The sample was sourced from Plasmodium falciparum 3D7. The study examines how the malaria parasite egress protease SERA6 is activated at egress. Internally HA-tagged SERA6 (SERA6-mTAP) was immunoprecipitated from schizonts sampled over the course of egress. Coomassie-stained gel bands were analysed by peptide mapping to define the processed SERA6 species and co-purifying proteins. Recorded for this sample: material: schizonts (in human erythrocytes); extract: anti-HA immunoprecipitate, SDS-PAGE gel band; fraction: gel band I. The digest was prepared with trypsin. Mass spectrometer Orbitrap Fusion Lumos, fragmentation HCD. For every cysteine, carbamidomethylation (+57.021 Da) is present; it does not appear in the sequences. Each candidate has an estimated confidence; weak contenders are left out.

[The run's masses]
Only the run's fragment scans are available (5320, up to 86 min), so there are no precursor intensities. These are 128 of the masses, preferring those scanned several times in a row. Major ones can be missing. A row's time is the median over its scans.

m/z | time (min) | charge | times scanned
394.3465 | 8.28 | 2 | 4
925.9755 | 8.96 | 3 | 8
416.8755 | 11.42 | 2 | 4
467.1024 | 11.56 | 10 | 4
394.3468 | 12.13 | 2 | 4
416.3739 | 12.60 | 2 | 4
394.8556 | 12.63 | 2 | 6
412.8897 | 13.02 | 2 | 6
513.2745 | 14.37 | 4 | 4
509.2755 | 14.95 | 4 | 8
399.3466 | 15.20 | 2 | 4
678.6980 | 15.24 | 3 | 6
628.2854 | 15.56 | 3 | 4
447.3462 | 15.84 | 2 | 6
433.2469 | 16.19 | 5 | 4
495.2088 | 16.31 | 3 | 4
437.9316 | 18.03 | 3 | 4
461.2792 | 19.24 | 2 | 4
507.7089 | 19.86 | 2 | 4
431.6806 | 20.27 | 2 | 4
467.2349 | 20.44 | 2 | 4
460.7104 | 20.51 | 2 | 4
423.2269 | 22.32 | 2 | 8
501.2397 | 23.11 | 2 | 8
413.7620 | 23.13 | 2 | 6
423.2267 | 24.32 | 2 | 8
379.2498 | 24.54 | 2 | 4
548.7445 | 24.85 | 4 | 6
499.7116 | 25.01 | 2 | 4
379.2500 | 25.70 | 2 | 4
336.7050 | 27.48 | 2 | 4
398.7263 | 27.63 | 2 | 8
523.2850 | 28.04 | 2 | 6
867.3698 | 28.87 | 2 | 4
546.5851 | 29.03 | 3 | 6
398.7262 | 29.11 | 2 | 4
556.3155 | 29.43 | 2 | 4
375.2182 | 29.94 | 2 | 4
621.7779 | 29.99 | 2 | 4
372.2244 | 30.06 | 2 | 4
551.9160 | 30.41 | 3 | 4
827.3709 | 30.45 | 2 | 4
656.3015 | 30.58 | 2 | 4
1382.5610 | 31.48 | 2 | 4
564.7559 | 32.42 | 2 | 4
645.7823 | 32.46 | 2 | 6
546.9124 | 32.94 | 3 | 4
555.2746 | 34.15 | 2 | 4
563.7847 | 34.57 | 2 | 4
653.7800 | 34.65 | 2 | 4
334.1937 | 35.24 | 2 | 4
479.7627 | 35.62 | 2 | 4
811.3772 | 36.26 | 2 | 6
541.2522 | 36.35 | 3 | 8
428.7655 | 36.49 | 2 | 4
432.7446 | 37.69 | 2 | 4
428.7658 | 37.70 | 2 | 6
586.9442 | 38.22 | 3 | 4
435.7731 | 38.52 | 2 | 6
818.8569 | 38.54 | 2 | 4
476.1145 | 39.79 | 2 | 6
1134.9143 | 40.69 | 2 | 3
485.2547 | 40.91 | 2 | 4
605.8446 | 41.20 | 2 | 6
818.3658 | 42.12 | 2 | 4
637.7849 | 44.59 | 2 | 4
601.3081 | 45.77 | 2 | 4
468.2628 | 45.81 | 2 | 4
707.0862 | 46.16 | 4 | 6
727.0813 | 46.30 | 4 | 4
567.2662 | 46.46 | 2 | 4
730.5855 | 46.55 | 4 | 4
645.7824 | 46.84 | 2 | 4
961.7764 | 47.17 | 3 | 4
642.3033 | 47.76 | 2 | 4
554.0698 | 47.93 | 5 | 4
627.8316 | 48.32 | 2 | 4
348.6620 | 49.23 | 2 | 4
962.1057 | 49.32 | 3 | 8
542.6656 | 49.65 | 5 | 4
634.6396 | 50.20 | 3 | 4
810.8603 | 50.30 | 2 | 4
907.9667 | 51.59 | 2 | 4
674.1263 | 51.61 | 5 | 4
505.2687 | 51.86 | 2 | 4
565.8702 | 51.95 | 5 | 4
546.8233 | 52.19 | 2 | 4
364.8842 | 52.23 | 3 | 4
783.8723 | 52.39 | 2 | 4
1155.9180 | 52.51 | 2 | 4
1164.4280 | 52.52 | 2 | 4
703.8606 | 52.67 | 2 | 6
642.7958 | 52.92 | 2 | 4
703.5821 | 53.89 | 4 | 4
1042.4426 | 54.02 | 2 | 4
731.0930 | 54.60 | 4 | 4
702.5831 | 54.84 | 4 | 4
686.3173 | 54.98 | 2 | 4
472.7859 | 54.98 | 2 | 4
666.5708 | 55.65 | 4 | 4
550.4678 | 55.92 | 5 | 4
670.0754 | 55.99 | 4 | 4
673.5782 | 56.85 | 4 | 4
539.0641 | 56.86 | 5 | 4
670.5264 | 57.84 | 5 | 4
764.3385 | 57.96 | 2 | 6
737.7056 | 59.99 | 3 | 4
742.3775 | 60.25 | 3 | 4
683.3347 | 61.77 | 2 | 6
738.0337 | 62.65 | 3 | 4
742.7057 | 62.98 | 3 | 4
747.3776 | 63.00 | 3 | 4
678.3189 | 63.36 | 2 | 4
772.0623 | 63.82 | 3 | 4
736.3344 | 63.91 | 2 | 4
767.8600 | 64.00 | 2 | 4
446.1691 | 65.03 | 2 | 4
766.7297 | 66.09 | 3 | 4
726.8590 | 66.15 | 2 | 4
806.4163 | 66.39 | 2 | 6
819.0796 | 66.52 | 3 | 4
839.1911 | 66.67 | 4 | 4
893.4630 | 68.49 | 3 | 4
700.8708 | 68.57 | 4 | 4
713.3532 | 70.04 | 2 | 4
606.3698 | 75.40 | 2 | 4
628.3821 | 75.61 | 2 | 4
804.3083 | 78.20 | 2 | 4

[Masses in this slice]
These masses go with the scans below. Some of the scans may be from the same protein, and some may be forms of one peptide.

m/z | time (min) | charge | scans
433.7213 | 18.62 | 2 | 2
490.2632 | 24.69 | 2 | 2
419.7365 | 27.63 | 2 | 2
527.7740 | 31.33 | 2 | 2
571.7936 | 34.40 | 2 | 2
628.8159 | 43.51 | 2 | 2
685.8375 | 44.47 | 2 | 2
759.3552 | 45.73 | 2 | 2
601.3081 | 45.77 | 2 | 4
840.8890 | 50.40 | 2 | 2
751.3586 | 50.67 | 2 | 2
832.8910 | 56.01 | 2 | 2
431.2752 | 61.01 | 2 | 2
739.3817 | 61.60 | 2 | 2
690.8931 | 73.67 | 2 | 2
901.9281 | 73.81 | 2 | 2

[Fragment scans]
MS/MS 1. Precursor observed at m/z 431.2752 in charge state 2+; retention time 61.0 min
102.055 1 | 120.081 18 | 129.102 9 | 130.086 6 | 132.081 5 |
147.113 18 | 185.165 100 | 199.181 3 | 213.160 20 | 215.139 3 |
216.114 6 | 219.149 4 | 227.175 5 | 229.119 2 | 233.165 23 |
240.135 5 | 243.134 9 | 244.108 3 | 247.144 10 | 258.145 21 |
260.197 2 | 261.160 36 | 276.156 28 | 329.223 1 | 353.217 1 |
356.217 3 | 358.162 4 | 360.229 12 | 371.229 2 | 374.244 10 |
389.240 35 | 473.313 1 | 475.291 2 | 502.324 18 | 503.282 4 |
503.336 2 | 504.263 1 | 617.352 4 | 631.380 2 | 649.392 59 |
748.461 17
Assignment: LVFLLEK
Chance of being right: 0.99
Lower-ranked matches: n/a
Fragment ions:
  185.165 a2
  649.392 y5
  261.160 int FL
  389.240 y3
  276.156 y2
  233.165 int FL-CO
  258.145 y2-H2O
  213.160 b2
  502.324 y4
  147.113 y1
  120.081 imm F
  748.461 y6
  360.229 b3
  247.144 int VF
  374.244 int FLL
  243.134 int LE
  129.102 y1-H2O
  130.086 y1-NH3
  227.175 int LL
  219.149 int VF-CO
  215.139 int LE-CO
  199.181 int LL-CO
  356.217 int LLE
  371.229 y3-H2O
  631.380 y5-H2O
  473.313 b4
  102.055 imm E

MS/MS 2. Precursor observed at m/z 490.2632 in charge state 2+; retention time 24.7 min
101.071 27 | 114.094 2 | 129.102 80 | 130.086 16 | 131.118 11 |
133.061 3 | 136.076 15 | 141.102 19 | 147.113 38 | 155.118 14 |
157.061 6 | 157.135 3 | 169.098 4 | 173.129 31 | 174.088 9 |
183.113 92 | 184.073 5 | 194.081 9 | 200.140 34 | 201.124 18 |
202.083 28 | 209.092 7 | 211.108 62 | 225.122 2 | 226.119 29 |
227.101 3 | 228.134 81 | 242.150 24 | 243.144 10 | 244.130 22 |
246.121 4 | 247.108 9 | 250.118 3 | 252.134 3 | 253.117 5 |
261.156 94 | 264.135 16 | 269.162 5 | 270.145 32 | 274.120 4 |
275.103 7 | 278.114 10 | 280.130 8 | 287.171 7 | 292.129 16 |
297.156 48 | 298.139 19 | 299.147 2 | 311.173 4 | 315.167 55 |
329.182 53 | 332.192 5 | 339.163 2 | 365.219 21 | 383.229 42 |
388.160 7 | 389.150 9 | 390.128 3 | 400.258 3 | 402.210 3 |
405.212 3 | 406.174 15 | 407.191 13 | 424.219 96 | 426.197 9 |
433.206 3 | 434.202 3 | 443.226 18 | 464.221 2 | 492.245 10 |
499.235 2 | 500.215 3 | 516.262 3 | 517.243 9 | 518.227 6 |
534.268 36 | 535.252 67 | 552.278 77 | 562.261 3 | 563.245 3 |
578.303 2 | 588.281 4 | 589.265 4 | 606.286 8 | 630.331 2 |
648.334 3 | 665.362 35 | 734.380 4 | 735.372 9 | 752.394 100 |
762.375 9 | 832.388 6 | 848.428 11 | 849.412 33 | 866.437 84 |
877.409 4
Assignment: LNSIQYNK
Chance of being right: 0.99
Lower-ranked matches: n/a
Fragment ions:
  752.394 y6
  424.219 y3
  261.156 y2
  183.113 int SI-H2O
  866.437 y7
  228.134 b2
  129.102 y1-H2O
  552.278 y4
  535.252 y4-NH3
  211.108 b2-NH3
  315.167 b3
  329.182 int SIQ
  297.156 b3-H2O
  147.113 y1
  534.268 y4-H2O
  665.362 y5
  200.140 a2
  849.412 y7-NH3
  173.129 int SI-CO
  202.083 int NS
  101.071 imm Q
  242.150 int IQ
  244.130 y2-NH3
  298.139 b3-NH3
  201.124 int SI
  443.226 int NSIQ
  264.135 int QY-CO
  292.129 int QY
  130.086 y1-NH3
  406.174 int QYN
  136.076 imm Y
  407.191 y3-NH3
  848.428 y7-H2O
  278.114 int YN
  492.245 int SIQY
  243.144 y2-H2O
  174.088 int NS-CO
  735.372 y6-NH3
  287.171 a3
  184.073 int NS-H2O
  734.380 y6-H2O
  311.173 int SIQ-H2O
  405.212 int IQY
  250.118 int YN-CO
  648.334 y5-NH3

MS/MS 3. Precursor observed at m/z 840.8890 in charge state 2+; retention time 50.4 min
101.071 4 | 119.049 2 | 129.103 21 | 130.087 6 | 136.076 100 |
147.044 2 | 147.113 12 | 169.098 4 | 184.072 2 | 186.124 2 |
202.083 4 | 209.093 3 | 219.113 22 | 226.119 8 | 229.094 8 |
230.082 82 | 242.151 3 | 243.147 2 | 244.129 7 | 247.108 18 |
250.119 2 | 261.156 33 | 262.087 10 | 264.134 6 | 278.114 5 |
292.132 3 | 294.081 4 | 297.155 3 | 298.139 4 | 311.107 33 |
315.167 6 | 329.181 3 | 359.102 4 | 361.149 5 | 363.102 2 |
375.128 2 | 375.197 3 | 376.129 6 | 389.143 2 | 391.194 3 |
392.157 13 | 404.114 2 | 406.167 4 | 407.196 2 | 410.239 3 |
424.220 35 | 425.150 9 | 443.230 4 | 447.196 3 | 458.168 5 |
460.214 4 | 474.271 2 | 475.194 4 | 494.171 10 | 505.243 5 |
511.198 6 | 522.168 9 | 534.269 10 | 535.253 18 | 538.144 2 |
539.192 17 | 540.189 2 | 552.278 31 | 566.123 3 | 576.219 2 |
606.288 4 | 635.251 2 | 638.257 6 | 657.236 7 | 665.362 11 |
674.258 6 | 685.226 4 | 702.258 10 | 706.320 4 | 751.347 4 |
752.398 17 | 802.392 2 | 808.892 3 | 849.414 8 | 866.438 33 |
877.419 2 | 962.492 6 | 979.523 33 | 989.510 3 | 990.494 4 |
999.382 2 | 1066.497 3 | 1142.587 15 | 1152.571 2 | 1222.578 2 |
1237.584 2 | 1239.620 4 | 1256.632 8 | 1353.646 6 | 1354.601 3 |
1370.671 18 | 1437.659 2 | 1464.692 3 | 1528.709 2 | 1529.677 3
Against scan 2, this peptide measures about 701.25 Da heavier. Recurring here: scan 2's y1, y2, y3, y4, y5, y6 and y7.
Assignment: YM(ox)NNYLNSIQYNK
Chance of being right: 0.99
Lower-ranked matches: n/a
Fragment ions:
  136.076 imm Y
  424.220 y3
  261.156 y2
  311.107 b2
  979.523 y8
  866.438 y7
  552.278 y4
  129.103 y1-H2O
  535.253 y4-NH3
  1370.671 y11
  247.108 b2-CH4SO
  752.398 y6
  539.192 b4
  1142.587 y9
  392.157 int NNY
  147.113 y1
  665.362 y5
  262.087 int M(ox)N
  702.258 b5
  534.269 y4-H2O
  522.168 b4-NH3
  425.150 b3
  849.414 y7-NH3
  229.094 int NN
  1256.632 y10
  244.129 y2-NH3
  376.129 int M(ox)NN
  638.257 b5-CH4SO
  130.087 y1-NH3
  264.134 int QY-CO
  674.258 a5
  315.167 int LNS
  1353.646 y11-NH3
  962.492 y8-NH3
  511.198 a4
  361.149 b3-CH4SO
  505.243 int NNYL
  278.114 int NY
  685.226 b5-NH3
  101.071 imm Q
  751.347 b6-CH4SO
  202.083 int NS
  475.194 b4-CH4SO
  242.151 int IQ
  297.155 int LNS-H2O
  329.181 int SIQ
  808.892 precursor-CH4SO^2
  292.132 int QY
  250.119 int NY-CO
  407.196 y3-NH3
  243.147 y2-H2O
  184.072 int NS-H2O
  999.382 b8-NH3

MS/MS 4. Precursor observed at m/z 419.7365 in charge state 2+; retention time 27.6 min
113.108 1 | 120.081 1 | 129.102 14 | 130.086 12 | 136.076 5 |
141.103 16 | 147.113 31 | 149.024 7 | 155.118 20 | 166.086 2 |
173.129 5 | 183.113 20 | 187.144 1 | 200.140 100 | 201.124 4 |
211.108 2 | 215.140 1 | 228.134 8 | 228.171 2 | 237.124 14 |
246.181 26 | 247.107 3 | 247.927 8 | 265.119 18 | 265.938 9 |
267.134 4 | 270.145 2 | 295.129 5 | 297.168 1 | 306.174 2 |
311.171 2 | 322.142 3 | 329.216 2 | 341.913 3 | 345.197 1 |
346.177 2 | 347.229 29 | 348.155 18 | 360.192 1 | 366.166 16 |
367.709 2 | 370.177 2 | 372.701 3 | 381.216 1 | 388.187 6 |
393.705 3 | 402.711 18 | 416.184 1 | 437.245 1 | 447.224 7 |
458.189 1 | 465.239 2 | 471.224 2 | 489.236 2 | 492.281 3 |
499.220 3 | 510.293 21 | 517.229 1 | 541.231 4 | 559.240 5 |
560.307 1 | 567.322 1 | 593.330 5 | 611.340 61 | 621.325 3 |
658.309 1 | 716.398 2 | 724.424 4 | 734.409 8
Assignment: NITYTVK
Chance of being right: 0.99
Lower-ranked matches: n/a
Fragment ions:
  200.140 a2
  611.340 y5
  147.113 y1
  347.229 y3
  246.181 y2
  510.293 y4
  183.113 int TV-H2O
  265.119 int TY
  348.155 int TYT-H2O
  366.166 int TYT
  237.124 int TY-CO
  129.102 y1-H2O
  130.086 y1-NH3
  228.134 b2
  136.076 imm Y
  173.129 int TV-CO
  593.330 y5-H2O
  724.424 y6
  201.124 int TV
  247.107 int TY-H2O
  492.281 y4-H2O
  329.216 y3-H2O
  228.171 y2-H2O
  306.174 y5^2
  311.171 b3-H2O
  211.108 b2-NH3
  215.140 int IT
  187.144 int IT-CO
  297.168 y5-H2O^2

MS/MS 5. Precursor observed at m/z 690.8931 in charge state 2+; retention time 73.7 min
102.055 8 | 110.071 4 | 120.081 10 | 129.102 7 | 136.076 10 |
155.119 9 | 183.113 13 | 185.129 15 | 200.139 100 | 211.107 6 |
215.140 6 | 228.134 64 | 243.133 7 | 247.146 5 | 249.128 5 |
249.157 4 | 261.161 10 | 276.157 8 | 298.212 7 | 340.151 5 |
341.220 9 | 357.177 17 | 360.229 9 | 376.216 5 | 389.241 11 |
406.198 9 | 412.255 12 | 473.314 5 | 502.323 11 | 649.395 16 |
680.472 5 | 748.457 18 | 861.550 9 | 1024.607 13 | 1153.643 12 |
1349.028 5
Compared with scan 1, the neutral mass is about 519.24 Da heavier. Recurring here: that scan's y2, y3, y4, y5 and y6.
Assignment: NLEYLVFLLEK
Chance of being right: 0.99
Lower-ranked matches: n/a
Fragment ions:
  200.139 a2
  228.134 b2
  748.457 y6
  357.177 b3
  649.395 y5
  1024.607 y8
  1153.643 y9
  389.241 y3
  502.323 y4
  261.161 int FL
  136.076 imm Y
  120.081 imm F
  406.198 int LEY
  360.229 int LVF
  861.550 y7
  276.157 y2
  102.055 imm E
  243.133 int LE
  129.102 y1-H2O
  215.140 int LE-CO
  211.107 b2-NH3
  340.151 b3-NH3
  247.146 int VF
  473.314 int LVFL

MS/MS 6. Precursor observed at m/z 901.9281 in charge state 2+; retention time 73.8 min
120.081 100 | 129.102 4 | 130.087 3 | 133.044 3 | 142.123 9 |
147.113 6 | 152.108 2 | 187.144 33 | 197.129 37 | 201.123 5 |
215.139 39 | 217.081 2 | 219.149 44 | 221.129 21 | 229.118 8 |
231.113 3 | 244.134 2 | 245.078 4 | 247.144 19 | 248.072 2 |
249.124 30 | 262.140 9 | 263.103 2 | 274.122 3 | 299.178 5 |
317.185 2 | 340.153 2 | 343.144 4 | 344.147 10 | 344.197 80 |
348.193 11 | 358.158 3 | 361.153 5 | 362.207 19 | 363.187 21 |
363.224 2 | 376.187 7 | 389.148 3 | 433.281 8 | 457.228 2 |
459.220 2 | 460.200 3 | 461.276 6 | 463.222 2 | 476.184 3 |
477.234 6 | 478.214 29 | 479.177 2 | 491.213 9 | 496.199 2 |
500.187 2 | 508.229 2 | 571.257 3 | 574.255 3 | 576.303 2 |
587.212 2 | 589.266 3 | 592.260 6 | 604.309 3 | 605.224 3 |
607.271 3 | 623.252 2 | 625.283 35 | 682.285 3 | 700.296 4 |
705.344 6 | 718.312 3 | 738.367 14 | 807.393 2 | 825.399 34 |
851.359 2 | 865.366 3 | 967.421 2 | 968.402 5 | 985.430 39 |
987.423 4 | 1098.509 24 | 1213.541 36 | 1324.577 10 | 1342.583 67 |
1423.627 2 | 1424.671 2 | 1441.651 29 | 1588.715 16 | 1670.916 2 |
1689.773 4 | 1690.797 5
Assignment: ITFVEDLCSLFDTDK
Chance of being right: 0.99
Lower-ranked matches: n/a
Fragment ions:
  120.081 imm F
  344.197 b3-H2O
  1342.583 y11
  219.149 int FV-CO
  985.430 y8
  215.139 b2
  197.129 b2-H2O
  1213.541 y10
  625.283 y5
  825.399 y7
  187.144 a2
  249.124 int TF
  478.214 y4
  1441.651 y12
  1098.509 y9
  363.187 y3
  221.129 int TF-CO
  247.144 int FV
  362.207 b3
  1588.715 y13
  738.367 y6
  348.193 int TFV
  1324.577 y11-H2O
  344.147 int VED
  262.140 y2
  491.213 int FVED
  433.281 a4
  229.118 int VE
  376.187 int FVE
  705.344 b6
  461.276 b4
  477.234 int TFVE
  147.113 y1
  201.123 int SL
  968.402 y8-NH3
  361.153 int LCS
  1689.773 y14
  129.102 y1-H2O
  245.078 int ED
  343.144 int LCS-H2O
  607.271 y10^2
  231.113 int TF-H2O
  389.148 int DLC
  460.200 y4-H2O
  133.044 imm C(cam)
  130.087 y1-NH3
  274.122 int LC
  476.184 int DLCS
  967.421 y8-H2O
  248.072 int CS
  457.228 int VEDL
  479.177 int FDTD
  463.222 int SLFD
  217.081 int DT
  807.393 y7-H2O
  263.103 int FD

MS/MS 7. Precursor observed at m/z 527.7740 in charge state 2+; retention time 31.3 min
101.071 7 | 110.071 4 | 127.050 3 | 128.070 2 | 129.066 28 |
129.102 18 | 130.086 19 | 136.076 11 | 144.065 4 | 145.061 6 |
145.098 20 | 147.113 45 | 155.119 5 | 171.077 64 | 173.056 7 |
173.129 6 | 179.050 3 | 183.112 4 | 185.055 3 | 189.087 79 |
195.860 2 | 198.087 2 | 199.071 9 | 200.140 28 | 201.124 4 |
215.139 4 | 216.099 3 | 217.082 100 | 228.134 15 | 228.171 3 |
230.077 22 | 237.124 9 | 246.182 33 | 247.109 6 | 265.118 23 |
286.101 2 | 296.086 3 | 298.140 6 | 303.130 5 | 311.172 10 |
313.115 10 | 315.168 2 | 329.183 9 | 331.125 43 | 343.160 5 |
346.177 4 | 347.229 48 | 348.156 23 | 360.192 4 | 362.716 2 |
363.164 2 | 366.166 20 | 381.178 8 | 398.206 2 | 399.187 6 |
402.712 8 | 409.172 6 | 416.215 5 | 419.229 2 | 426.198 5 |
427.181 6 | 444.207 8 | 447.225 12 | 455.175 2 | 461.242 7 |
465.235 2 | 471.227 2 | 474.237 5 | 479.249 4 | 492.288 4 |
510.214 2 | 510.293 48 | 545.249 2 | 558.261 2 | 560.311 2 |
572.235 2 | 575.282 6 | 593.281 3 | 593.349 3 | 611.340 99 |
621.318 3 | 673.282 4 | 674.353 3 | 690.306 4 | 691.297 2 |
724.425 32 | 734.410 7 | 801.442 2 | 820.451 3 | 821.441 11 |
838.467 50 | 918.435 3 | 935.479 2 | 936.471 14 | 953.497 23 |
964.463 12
Against scan 4, this peptide measures about 216.08 Da heavier. Shared peaks include that scan's y1, y2, y3, y4, y5 and y6. Shifted by that mass: that scan's b2 to 444.207 (b4 here).
Assignment: TDNITYTVK
Chance of being right: 0.99
Lower-ranked matches: n/a
Fragment ions:
  217.082 b2
  611.340 y5
  189.087 a2
  838.467 y7
  510.293 y4
  347.229 y3
  147.113 y1
  331.125 b3
  246.182 y2
  724.425 y6
  200.140 int NI-CO
  953.497 y8
  265.118 int TY
  348.156 int TYT-H2O
  230.077 int DN
  366.166 int TYT
  130.086 y1-NH3
  129.102 y1-H2O
  228.134 int NI
  936.471 y8-NH3
  136.076 imm Y
  821.441 y7-NH3
  311.172 int NIT-H2O
  313.115 b3-H2O
  199.071 b2-H2O
  329.183 int NIT
  237.124 int TY-CO
  444.207 b4
  247.109 int TY-H2O
  427.181 b4-NH3
  173.129 int TV-CO
  303.130 a3
  416.215 a4
  426.198 b4-H2O
  343.160 int DNI
  215.139 int IT
  201.124 int TV
  183.112 int TV-H2O
  479.249 int ITYT
  690.306 b6-H2O
  820.451 y7-H2O
  228.171 y2-H2O
  465.235 int TYTV
  691.297 b6-NH3
  935.479 y8-H2O
  362.716 y6^2

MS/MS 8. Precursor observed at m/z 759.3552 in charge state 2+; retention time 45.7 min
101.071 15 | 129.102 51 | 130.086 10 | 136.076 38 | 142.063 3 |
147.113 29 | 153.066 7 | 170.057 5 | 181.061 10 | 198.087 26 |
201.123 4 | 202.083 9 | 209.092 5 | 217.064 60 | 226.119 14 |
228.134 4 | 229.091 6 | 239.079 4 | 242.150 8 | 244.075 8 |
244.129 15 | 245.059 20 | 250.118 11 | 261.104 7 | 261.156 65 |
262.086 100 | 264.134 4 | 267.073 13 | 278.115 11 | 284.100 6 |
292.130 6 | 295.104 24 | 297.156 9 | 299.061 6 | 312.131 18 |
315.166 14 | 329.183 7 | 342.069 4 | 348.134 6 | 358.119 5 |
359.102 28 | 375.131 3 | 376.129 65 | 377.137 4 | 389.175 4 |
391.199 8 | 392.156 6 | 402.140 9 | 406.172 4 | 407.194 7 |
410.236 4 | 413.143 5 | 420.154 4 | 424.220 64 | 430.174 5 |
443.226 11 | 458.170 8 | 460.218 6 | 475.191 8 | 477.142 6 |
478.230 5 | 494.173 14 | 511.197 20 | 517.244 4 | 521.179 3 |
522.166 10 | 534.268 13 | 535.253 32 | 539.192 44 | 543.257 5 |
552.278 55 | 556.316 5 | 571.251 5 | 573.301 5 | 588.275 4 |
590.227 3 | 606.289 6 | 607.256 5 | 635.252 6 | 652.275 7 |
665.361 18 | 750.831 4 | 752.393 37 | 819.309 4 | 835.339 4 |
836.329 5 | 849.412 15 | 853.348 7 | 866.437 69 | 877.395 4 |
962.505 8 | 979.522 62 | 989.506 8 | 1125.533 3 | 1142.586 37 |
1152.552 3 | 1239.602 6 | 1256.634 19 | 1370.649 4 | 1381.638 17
Relative to scan 3, the neutral mass is about 163.07 Da lighter. The peaks in common include scan 3's y3, y4, y5, y6, y7, y8, y9 and y10. Moved by the same mass: that scan's b3 to 262.086 (b2 here), b4 to 376.129 (b3 here), b5 to 539.192 (b4 here).
Assignment: M(ox)NNYLNSIQYNK
Chance of being right: 0.99
Lower-ranked matches: n/a
Fragment ions:
  262.086 b2
  866.437 y7
  376.129 b3
  261.156 y2
  424.220 y3
  979.522 y8
  552.278 y4
  129.102 y1-H2O
  539.192 b4
  136.076 imm Y
  752.393 y6
  1142.586 y9
  535.253 y4-NH3
  147.113 y1
  359.102 b3-NH3
  198.087 b2-CH4SO
  511.197 a4
  245.059 b2-NH3
  1256.634 y10
  312.131 b3-CH4SO
  665.361 y5
  244.129 y2-NH3
  849.412 y7-NH3
  101.071 imm Q
  315.166 int LNS
  534.268 y4-H2O
  443.226 int NSIQ
  250.118 int NY-CO
  278.115 int NY
  522.166 b4-NH3
  130.086 y1-NH3
  202.083 int NS
  297.156 int LNS-H2O
  475.191 b4-CH4SO
  242.150 int IQ
  391.199 int NYL
  244.075 b2-H2O
  652.275 b5
  407.194 y3-NH3
  329.183 int SIQ
  853.348 b7
  292.130 int QY
  635.252 b5-NH3
  392.156 int NNY
  348.134 a3
  1239.602 y10-NH3
  229.091 int NN
  478.230 int YLNS
  358.119 b3-H2O
  836.329 b7-NH3
  406.172 int QYN
  228.134 int LN
  835.339 b7-H2O
  588.275 b5-CH4SO
  201.123 int SI
  264.134 int QY-CO
  521.179 b4-H2O

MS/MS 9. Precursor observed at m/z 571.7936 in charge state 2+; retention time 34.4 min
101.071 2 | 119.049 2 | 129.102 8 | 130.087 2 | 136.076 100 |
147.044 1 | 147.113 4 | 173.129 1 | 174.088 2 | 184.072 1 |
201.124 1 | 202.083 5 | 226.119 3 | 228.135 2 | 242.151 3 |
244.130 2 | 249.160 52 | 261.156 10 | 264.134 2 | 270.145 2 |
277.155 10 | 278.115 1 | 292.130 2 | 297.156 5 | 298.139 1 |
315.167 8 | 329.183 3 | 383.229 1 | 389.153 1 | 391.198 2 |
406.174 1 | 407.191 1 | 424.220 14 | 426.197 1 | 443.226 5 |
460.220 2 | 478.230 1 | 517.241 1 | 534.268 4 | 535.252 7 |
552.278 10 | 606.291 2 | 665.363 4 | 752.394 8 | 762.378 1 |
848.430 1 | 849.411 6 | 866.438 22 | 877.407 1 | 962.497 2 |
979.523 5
Against scan 2, this peptide measures about 163.06 Da heavier. Shared peaks include that scan's y1, y2, y3, y4, y5, y6 and y7. Moved by the same mass: scan 2's b2 to 391.198 (b3 here), b3 to 478.230 (b4 here).
Assignment: YLNSIQYNK
Chance of being right: 0.99
Lower-ranked matches: n/a
Fragment ions:
  136.076 imm Y
  249.160 a2
  866.438 y7
  424.220 y3
  277.155 b2
  552.278 y4
  261.156 y2
  129.102 y1-H2O
  752.394 y6
  315.167 int LNS
  535.252 y4-NH3
  849.411 y7-NH3
  202.083 int NS
  979.523 y8
  443.226 int NSIQ
  297.156 int LNS-H2O
  665.363 y5
  534.268 y4-H2O
  147.113 y1
  242.151 int IQ
  329.183 int SIQ
  244.130 y2-NH3
  228.135 int LN
  101.071 imm Q
  292.130 int QY
  174.088 int NS-CO
  391.198 b3
  130.087 y1-NH3
  460.220 b4-H2O
  962.497 y8-NH3
  264.134 int QY-CO
  406.174 int QYN
  201.124 int SI
  407.191 y3-NH3
  848.430 y7-H2O
  173.129 int SI-CO
  278.115 int YN
  478.230 b4
  184.072 int NS-H2O

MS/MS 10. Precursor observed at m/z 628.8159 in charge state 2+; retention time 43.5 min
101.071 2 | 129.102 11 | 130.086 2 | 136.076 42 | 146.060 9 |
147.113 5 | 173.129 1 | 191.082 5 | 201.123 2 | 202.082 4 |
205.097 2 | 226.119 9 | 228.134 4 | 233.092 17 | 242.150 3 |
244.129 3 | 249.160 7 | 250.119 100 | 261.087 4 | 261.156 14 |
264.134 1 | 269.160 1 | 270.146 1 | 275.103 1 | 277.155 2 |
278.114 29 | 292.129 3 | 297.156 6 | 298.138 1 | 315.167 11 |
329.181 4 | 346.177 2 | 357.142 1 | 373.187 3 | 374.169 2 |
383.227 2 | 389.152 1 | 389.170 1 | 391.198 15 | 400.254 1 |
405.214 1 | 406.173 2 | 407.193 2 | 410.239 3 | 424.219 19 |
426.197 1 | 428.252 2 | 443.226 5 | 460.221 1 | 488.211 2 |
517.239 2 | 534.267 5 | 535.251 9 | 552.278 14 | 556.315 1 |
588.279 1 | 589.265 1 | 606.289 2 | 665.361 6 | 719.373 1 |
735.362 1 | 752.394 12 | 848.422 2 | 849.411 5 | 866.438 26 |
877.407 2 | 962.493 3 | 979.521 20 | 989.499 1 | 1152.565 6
Relative to scan 9, this peptide measures about 114.04 Da heavier. Recurring here: that scan's y1, y2, y3, y4, y5, y6, y7 and y8. Moved by the same mass: scan 9's b2 to 391.198 (b3 here).
Assignment: NYLNSIQYNK
Chance of being right: 0.99
Lower-ranked matches: n/a
Fragment ions:
  250.119 a2
  136.076 imm Y
  278.114 b2
  866.438 y7
  979.521 y8
  424.219 y3
  391.198 b3
  261.156 y2
  552.278 y4
  752.394 y6
  315.167 int LNS
  129.102 y1-H2O
  535.251 y4-NH3
  249.160 int YL-CO
  297.156 int LNS-H2O
  665.361 y5
  849.411 y7-NH3
  147.113 y1
  443.226 int NSIQ
  534.267 y4-H2O
  329.181 int SIQ
  202.082 int NS
  261.087 b2-NH3
  228.134 int LN
  962.493 y8-NH3
  242.150 int IQ
  373.187 b3-H2O
  292.129 int QY
  244.129 y2-NH3
  374.169 b3-NH3
  130.086 y1-NH3
  406.173 int QYN
  101.071 imm Q
  488.211 b4-NH3
  407.193 y3-NH3
  428.252 int LNSI
  277.155 int YL
  201.123 int SI
  848.422 y7-H2O
  405.214 int IQY
  264.134 int QY-CO
  173.129 int SI-CO
  735.362 y6-NH3

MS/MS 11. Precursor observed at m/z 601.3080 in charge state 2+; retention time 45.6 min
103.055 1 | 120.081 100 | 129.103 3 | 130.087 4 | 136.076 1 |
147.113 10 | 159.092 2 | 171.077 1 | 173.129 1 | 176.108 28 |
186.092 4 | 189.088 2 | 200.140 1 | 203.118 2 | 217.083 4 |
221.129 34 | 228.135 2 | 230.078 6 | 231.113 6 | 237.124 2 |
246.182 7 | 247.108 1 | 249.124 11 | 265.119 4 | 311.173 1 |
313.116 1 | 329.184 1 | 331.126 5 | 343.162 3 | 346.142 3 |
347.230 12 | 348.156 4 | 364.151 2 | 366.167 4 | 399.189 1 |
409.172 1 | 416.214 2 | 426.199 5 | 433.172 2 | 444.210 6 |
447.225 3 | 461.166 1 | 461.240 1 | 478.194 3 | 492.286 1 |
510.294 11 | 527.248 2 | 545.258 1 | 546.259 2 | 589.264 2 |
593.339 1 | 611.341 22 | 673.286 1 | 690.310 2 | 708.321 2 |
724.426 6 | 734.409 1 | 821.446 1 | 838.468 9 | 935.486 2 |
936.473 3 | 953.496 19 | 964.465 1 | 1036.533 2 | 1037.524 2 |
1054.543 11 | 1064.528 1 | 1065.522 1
Against scan 7, the neutral mass is about 147.07 Da heavier. The peaks in common include that scan's y1, y2, y3, y4, y5, y6, y7 and y8. Moved by the same mass: scan 7's b2 to 364.151 (b3 here), b3 to 478.194 (b4 here).
Assignment: FTDNITYTVK
Chance of being right: 0.99
Lower-ranked matches: n/a
Fragment ions:
  120.081 imm F
  221.129 a2
  611.341 y5
  953.496 y8
  347.230 y3
  1054.543 y9
  249.124 b2
  510.294 y4
  147.113 y1
  838.468 y7
  246.182 y2
  724.426 y6
  230.078 int DN
  444.210 int TDNI
  231.113 b2-H2O
  331.126 int TDN
  348.156 int TYT-H2O
  130.087 y1-NH3
  366.167 int TYT
  217.083 int TD
  265.119 int TY
  343.162 int DNI
  129.103 y1-H2O
  346.142 b3-H2O
  936.473 y8-NH3
  478.194 b4
  364.151 b3
  189.088 int TD-CO
  1037.524 y9-NH3
  228.135 int NI
  237.124 int TY-CO
  1036.533 y9-H2O
  935.486 y8-H2O
  200.140 int NI-CO
  492.286 y4-H2O
  461.166 b4-NH3
  247.108 int TY-H2O
  136.076 imm Y
  311.173 int NIT-H2O
  821.446 y7-NH3
  329.184 int NIT
  313.116 int TDN-H2O

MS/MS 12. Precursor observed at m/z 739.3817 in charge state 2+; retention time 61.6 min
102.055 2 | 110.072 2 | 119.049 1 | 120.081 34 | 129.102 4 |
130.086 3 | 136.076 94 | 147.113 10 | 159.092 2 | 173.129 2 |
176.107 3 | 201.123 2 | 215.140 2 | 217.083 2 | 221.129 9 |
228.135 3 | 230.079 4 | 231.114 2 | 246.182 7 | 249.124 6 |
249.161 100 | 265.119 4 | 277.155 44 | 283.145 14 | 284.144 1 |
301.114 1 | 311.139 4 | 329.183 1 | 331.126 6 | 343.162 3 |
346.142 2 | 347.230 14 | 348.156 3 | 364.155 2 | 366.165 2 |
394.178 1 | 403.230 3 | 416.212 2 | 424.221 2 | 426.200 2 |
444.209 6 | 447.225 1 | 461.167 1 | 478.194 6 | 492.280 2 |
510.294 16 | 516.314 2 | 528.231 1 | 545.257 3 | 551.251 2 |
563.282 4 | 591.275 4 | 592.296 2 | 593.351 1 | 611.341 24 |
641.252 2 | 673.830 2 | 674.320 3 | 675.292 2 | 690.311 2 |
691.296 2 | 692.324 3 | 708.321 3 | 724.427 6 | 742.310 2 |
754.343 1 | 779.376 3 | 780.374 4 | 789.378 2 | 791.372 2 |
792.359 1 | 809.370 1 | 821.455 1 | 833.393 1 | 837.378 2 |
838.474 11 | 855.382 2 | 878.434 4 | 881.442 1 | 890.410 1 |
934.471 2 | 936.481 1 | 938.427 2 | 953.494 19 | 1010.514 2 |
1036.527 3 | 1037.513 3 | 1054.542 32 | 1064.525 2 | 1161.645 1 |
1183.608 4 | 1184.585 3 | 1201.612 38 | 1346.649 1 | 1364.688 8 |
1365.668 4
Against scan 11, this peptide measures about 276.15 Da heavier. Shared peaks include that scan's y2, y3, y4, y5, y6, y7, y8 and y9. Moved by the same mass: that scan's b4 to 754.343 (b6 here).
Assignment: IYFTDNITYTVK
Chance of being right: 0.99
Lower-ranked matches: n/a
Fragment ions:
  249.161 a2
  136.076 imm Y
  277.155 b2
  1201.612 y10
  120.081 imm F
  1054.542 y9
  611.341 y5
  953.494 y8
  510.294 y4
  347.230 y3
  283.145 int YF-CO
  838.474 y7
  147.113 y1
  221.129 int FT-CO
  1364.688 y11
  246.182 y2
  331.126 int TDN
  444.209 int TDNI
  724.427 y6
  478.194 int FTDN
  249.124 int FT
  129.102 y1-H2O
  311.139 int YF
  230.079 int DN
  265.119 int TY
  1183.608 y10-H2O
  1036.527 y9-H2O
  130.086 y1-NH3
  1037.513 y9-NH3
  348.156 int TYT-H2O
  343.162 int DNI
  1184.585 y10-NH3
  228.135 int NI
  231.114 int FT-H2O
  173.129 int TV-CO
  215.140 int IT
  673.830 y11-H2O^2
  217.083 int TD
  201.123 int TV
  424.221 b3
  492.280 y4-H2O
  366.165 int TYT
  329.183 int NIT
  754.343 b6

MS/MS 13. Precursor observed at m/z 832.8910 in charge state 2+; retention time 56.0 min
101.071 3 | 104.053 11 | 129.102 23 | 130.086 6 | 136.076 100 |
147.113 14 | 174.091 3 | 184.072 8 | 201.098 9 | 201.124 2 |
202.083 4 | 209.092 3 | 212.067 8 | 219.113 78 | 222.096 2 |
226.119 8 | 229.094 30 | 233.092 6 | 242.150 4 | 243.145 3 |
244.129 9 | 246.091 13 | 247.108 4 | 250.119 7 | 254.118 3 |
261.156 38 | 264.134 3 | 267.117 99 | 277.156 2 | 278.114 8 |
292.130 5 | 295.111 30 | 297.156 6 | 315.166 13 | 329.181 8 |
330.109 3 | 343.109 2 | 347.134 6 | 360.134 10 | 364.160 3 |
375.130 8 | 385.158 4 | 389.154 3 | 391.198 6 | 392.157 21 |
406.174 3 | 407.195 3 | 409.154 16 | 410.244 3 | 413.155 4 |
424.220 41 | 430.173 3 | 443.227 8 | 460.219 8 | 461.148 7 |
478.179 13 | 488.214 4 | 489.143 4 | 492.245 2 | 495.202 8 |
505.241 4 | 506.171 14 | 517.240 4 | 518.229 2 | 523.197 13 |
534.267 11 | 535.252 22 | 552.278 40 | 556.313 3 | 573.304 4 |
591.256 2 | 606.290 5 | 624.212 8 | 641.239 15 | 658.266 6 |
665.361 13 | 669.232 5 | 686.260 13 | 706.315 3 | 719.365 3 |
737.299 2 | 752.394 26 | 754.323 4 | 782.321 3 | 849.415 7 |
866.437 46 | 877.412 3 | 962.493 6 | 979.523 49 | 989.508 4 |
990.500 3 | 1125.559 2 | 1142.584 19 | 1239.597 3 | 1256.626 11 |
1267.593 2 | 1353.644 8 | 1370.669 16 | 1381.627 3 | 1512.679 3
Compared with scan 3, the neutral mass is about 16.00 Da lighter. Shared peaks include that scan's y4, y5, y6, y7, y8, y9, y10 and y11. Moved by the same mass: that scan's b2 to 295.111, b3 to 409.154, b4 to 523.197, b5 to 686.260.
Assignment: YMNNYLNSIQYNK
Chance of being right: 0.99
Lower-ranked matches: n/a
Fragment ions:
  136.076 imm Y
  267.117 a2
  979.523 y8
  866.437 y7
  424.220 y3
  552.278 y4
  261.156 y2
  229.094 int NN
  295.111 b2
  752.394 y6
  129.102 y1-H2O
  535.252 y4-NH3
  392.157 int NNY
  1142.584 y9
  409.154 b3
  1370.669 y11
  506.171 b4-NH3
  147.113 y1
  523.197 b4
  686.260 b5
  665.361 y5
  246.091 int MN
  315.166 int LNS
  1256.626 y10
  534.267 y4-H2O
  104.053 imm M
  360.134 int MNN
  244.129 y2-NH3
  201.098 int NN-CO
  278.114 int NY
  184.072 int NS-H2O
  1353.644 y11-NH3
  495.202 a4
  443.227 int NSIQ
  329.181 int SIQ
  250.119 int NY-CO
  849.415 y7-NH3
  391.198 int NYL
  658.266 a5
  130.086 y1-NH3
  297.156 int LNS-H2O
  962.493 y8-NH3
  669.232 b5-NH3
  292.130 int QY
  242.150 int IQ
  505.241 int NNYL
  202.083 int NS
  406.174 int QYN
  782.321 b6-NH3
  1239.597 y10-NH3
  101.071 imm Q
  243.145 y2-H2O
  407.195 y3-NH3
  264.134 int QY-CO
  277.156 int YL
  201.124 int SI
  492.245 int SIQY
  1125.559 y9-NH3

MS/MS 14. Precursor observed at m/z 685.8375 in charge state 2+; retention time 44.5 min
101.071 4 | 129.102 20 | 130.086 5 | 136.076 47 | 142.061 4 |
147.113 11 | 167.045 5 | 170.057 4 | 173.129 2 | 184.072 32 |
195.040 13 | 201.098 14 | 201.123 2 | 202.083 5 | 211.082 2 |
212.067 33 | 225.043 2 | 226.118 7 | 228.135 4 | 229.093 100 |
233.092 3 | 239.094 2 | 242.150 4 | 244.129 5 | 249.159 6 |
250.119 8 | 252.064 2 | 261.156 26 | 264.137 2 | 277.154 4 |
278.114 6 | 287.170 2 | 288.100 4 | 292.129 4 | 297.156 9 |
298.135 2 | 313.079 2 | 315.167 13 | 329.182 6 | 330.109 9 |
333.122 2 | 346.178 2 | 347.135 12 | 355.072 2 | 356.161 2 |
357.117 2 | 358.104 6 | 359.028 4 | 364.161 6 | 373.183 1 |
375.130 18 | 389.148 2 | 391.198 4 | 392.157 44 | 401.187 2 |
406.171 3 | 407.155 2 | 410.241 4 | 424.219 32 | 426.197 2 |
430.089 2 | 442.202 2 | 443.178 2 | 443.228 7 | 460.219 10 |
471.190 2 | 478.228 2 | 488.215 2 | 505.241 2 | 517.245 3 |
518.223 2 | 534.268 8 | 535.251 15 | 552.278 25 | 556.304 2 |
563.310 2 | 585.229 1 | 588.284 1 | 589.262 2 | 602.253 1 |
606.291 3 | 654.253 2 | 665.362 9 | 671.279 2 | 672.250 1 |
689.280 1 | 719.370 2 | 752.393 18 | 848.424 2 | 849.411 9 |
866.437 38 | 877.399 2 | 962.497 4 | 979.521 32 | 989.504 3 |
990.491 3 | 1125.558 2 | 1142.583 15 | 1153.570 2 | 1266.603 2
Relative to scan 10, this peptide measures about 114.04 Da heavier. Recurring here: scan 10's y1, y2, y3, y4, y5, y6, y7 and y8. Moved by the same mass: scan 10's b2 to 392.157 (b3 here), b3 to 505.241 (b4 here).
Assignment: NNYLNSIQYNK
Chance of being right: 0.99
Lower-ranked matches: n/a
Fragment ions:
  229.093 b2
  136.076 imm Y
  392.157 b3
  866.437 y7
  212.067 b2-NH3
  184.072 int NS-H2O
  424.219 y3
  979.521 y8
  261.156 y2
  552.278 y4
  129.102 y1-H2O
  752.393 y6
  375.130 b3-NH3
  1142.583 y9
  535.251 y4-NH3
  201.098 a2
  315.167 int LNS
  147.113 y1
  665.362 y5
  297.156 int LNS-H2O
  849.411 y7-NH3
  250.119 int NY-CO
  534.268 y4-H2O
  443.228 int NSIQ
  278.114 int NY
  249.159 int YL-CO
  329.182 int SIQ
  364.161 a3
  244.129 y2-NH3
  202.083 int NS
  130.086 y1-NH3
  962.497 y8-NH3
  242.150 int IQ
  391.198 int NYL
  277.154 int YL
  101.071 imm Q
  292.129 int QY
  228.135 int LN
  406.171 int QYN
  478.228 int YLNS
  211.082 b2-H2O
  201.123 int SI
  488.215 b4-NH3
  505.241 b4
  848.424 y7-H2O
  264.137 int QY-CO
  173.129 int SI-CO
  1125.558 y9-NH3
  602.253 b5-NH3

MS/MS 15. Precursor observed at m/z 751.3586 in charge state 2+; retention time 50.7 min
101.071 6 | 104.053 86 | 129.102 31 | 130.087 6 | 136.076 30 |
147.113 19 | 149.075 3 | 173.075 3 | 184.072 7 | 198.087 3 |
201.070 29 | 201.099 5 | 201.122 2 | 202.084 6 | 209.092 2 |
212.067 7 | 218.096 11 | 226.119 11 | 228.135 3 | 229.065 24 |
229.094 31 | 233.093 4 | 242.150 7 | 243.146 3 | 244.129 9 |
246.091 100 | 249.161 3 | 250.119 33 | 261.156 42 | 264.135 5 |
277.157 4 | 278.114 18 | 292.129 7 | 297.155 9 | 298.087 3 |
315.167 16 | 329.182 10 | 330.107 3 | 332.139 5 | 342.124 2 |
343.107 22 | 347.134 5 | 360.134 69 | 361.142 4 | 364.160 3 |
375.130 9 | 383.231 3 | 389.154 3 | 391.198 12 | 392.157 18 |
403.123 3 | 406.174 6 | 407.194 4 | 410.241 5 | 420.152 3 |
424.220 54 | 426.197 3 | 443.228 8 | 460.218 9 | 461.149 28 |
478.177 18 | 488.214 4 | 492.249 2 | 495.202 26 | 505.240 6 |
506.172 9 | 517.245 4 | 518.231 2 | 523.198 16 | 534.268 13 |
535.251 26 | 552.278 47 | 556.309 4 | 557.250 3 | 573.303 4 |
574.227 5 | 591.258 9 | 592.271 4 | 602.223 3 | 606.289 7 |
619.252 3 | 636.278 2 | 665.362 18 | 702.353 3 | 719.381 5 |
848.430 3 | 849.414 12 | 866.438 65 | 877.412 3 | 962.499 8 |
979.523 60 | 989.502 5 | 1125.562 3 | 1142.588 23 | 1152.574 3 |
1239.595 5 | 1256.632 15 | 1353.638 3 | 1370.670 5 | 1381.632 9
Against scan 8, this peptide measures about 15.99 Da lighter. Recurring here: that scan's y2, y3, y4, y5, y7, y8, y9 and y10. Moved by the same mass: that scan's b2 to 246.091, b3 to 360.134, b4 to 523.198, b5 to 636.278.
Assignment: MNNYLNSIQYNK
Chance of being right: 0.99
Lower-ranked matches: n/a
Fragment ions:
  246.091 b2
  104.053 imm M
  360.134 b3
  866.438 y7
  979.523 y8
  424.220 y3
  552.278 y4
  261.156 y2
  250.119 int NY-CO
  229.094 int NN
  129.102 y1-H2O
  136.076 imm Y
  535.251 y4-NH3
  495.202 a4
  229.065 b2-NH3
  1142.588 y9
  343.107 b3-NH3
  147.113 y1
  665.362 y5
  392.157 int NNY
  278.114 int NY
  523.198 b4
  315.167 int LNS
  1256.632 y10
  534.268 y4-H2O
  391.198 int NYL
  849.414 y7-NH3
  218.096 a2
  329.182 int SIQ
  506.172 b4-NH3
  244.129 y2-NH3
  297.155 int LNS-H2O
  962.499 y8-NH3
  443.228 int NSIQ
  242.150 int IQ
  292.129 int QY
  184.072 int NS-H2O
  130.087 y1-NH3
  406.174 int QYN
  101.071 imm Q
  202.084 int NS
  505.240 int NNYL
  1370.670 y11
  332.139 a3
  201.099 int NN-CO
  264.135 int QY-CO
  1239.595 y10-NH3
  407.194 y3-NH3
  277.157 int YL
  249.161 int YL-CO
  848.430 y7-H2O
  619.252 b5-NH3
  1125.562 y9-NH3
  228.135 int LN
  243.146 y2-H2O
  1353.638 y11-NH3
  492.249 int SIQY
  342.124 b3-H2O
  201.122 int SI
  636.278 b5

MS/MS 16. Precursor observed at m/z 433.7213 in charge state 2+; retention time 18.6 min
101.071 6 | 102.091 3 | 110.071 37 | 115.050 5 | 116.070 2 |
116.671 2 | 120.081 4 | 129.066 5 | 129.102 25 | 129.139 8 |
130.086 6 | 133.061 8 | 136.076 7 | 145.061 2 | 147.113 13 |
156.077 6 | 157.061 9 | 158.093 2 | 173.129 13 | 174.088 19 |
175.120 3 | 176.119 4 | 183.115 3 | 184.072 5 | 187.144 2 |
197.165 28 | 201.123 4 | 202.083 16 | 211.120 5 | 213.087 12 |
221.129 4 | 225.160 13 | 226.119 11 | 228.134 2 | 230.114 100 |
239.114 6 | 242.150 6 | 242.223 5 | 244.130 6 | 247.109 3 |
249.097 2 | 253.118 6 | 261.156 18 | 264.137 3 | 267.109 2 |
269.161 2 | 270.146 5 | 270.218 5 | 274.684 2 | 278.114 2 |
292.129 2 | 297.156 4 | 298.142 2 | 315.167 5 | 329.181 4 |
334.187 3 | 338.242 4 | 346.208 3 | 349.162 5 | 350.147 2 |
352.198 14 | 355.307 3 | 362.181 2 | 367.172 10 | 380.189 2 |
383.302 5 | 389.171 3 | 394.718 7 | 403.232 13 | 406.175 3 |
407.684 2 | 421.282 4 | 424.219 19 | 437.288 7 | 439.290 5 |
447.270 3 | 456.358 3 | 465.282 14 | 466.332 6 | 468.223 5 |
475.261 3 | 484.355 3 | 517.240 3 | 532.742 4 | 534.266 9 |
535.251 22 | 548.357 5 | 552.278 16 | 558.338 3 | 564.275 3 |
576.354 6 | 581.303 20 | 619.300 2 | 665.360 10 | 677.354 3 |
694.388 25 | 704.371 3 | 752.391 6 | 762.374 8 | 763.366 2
Relative to scan 2, the neutral mass is about 113.08 Da lighter. The peaks in common include scan 2's y1, y2, y3, y4, y5 and y6. Moved by the same mass: scan 2's b3 to 202.083 (b2 here).
Assignment: NSIQYNK
Chance of being right: 0.99
Lower-ranked matches: n/a
Fragment ions:
  129.102 y1-H2O
  535.251 y4-NH3
  424.219 y3
  174.088 a2
  261.156 y2
  552.278 y4
  202.083 b2
  147.113 y1
  665.360 y5
  534.266 y4-H2O
  136.076 imm Y
  752.391 y6
  101.071 imm Q
  130.086 y1-NH3
  244.130 y2-NH3
  184.072 b2-H2O
  315.167 b3
  297.156 b3-H2O
  329.181 int SIQ
  406.175 int QYN
  298.142 b3-NH3

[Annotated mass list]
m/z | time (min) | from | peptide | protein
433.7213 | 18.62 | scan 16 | NSIQYNK | Merozoite surface protein MSA180 (Q8IJQ4)
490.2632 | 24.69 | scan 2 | LNSIQYNK | Merozoite surface protein MSA180 (Q8IJQ4)
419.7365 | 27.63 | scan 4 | NITYTVK | Merozoite surface protein MSA180 (Q8IJQ4)
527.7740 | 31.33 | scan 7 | TDNITYTVK | Merozoite surface protein MSA180 (Q8IJQ4)
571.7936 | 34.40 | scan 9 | YLNSIQYNK | Merozoite surface protein MSA180 (Q8IJQ4)
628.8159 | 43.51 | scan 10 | NYLNSIQYNK | Merozoite surface protein MSA180 (Q8IJQ4)
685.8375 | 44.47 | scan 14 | NNYLNSIQYNK | Merozoite surface protein MSA180 (Q8IJQ4)
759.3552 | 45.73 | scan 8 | M(ox)NNYLNSIQYNK | Merozoite surface protein MSA180 (Q8IJQ4)
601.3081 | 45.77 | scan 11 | FTDNITYTVK | Merozoite surface protein MSA180 (Q8IJQ4)
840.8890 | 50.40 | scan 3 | YM(ox)NNYLNSIQYNK | Merozoite surface protein MSA180 (Q8IJQ4)
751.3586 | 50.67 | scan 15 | MNNYLNSIQYNK | Merozoite surface protein MSA180 (Q8IJQ4)
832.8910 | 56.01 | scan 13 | YMNNYLNSIQYNK | Merozoite surface protein MSA180 (Q8IJQ4)
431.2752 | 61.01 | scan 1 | LVFLLEK | Merozoite surface protein MSA180 (Q8IJQ4)
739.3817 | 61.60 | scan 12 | IYFTDNITYTVK | Merozoite surface protein MSA180 (Q8IJQ4)
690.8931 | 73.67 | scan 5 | NLEYLVFLLEK | Merozoite surface protein MSA180 (Q8IJQ4)
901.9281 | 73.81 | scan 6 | ITFVEDLCSLFDTDK | Merozoite surface protein MSA180 (Q8IJQ4)

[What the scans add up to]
- Scans 1, 2, 3, 4, 5, 6, 7, 8, 9, 10, 11, 12, 13, 14, 15 and 16: 14 peptides of Merozoite surface protein MSA180 (PF3D7_1014100, Q8IJQ4). These scans cover residues 1130-1142, 1157-1168, 1170-1180 and 1184-1198 of its 1455 residues.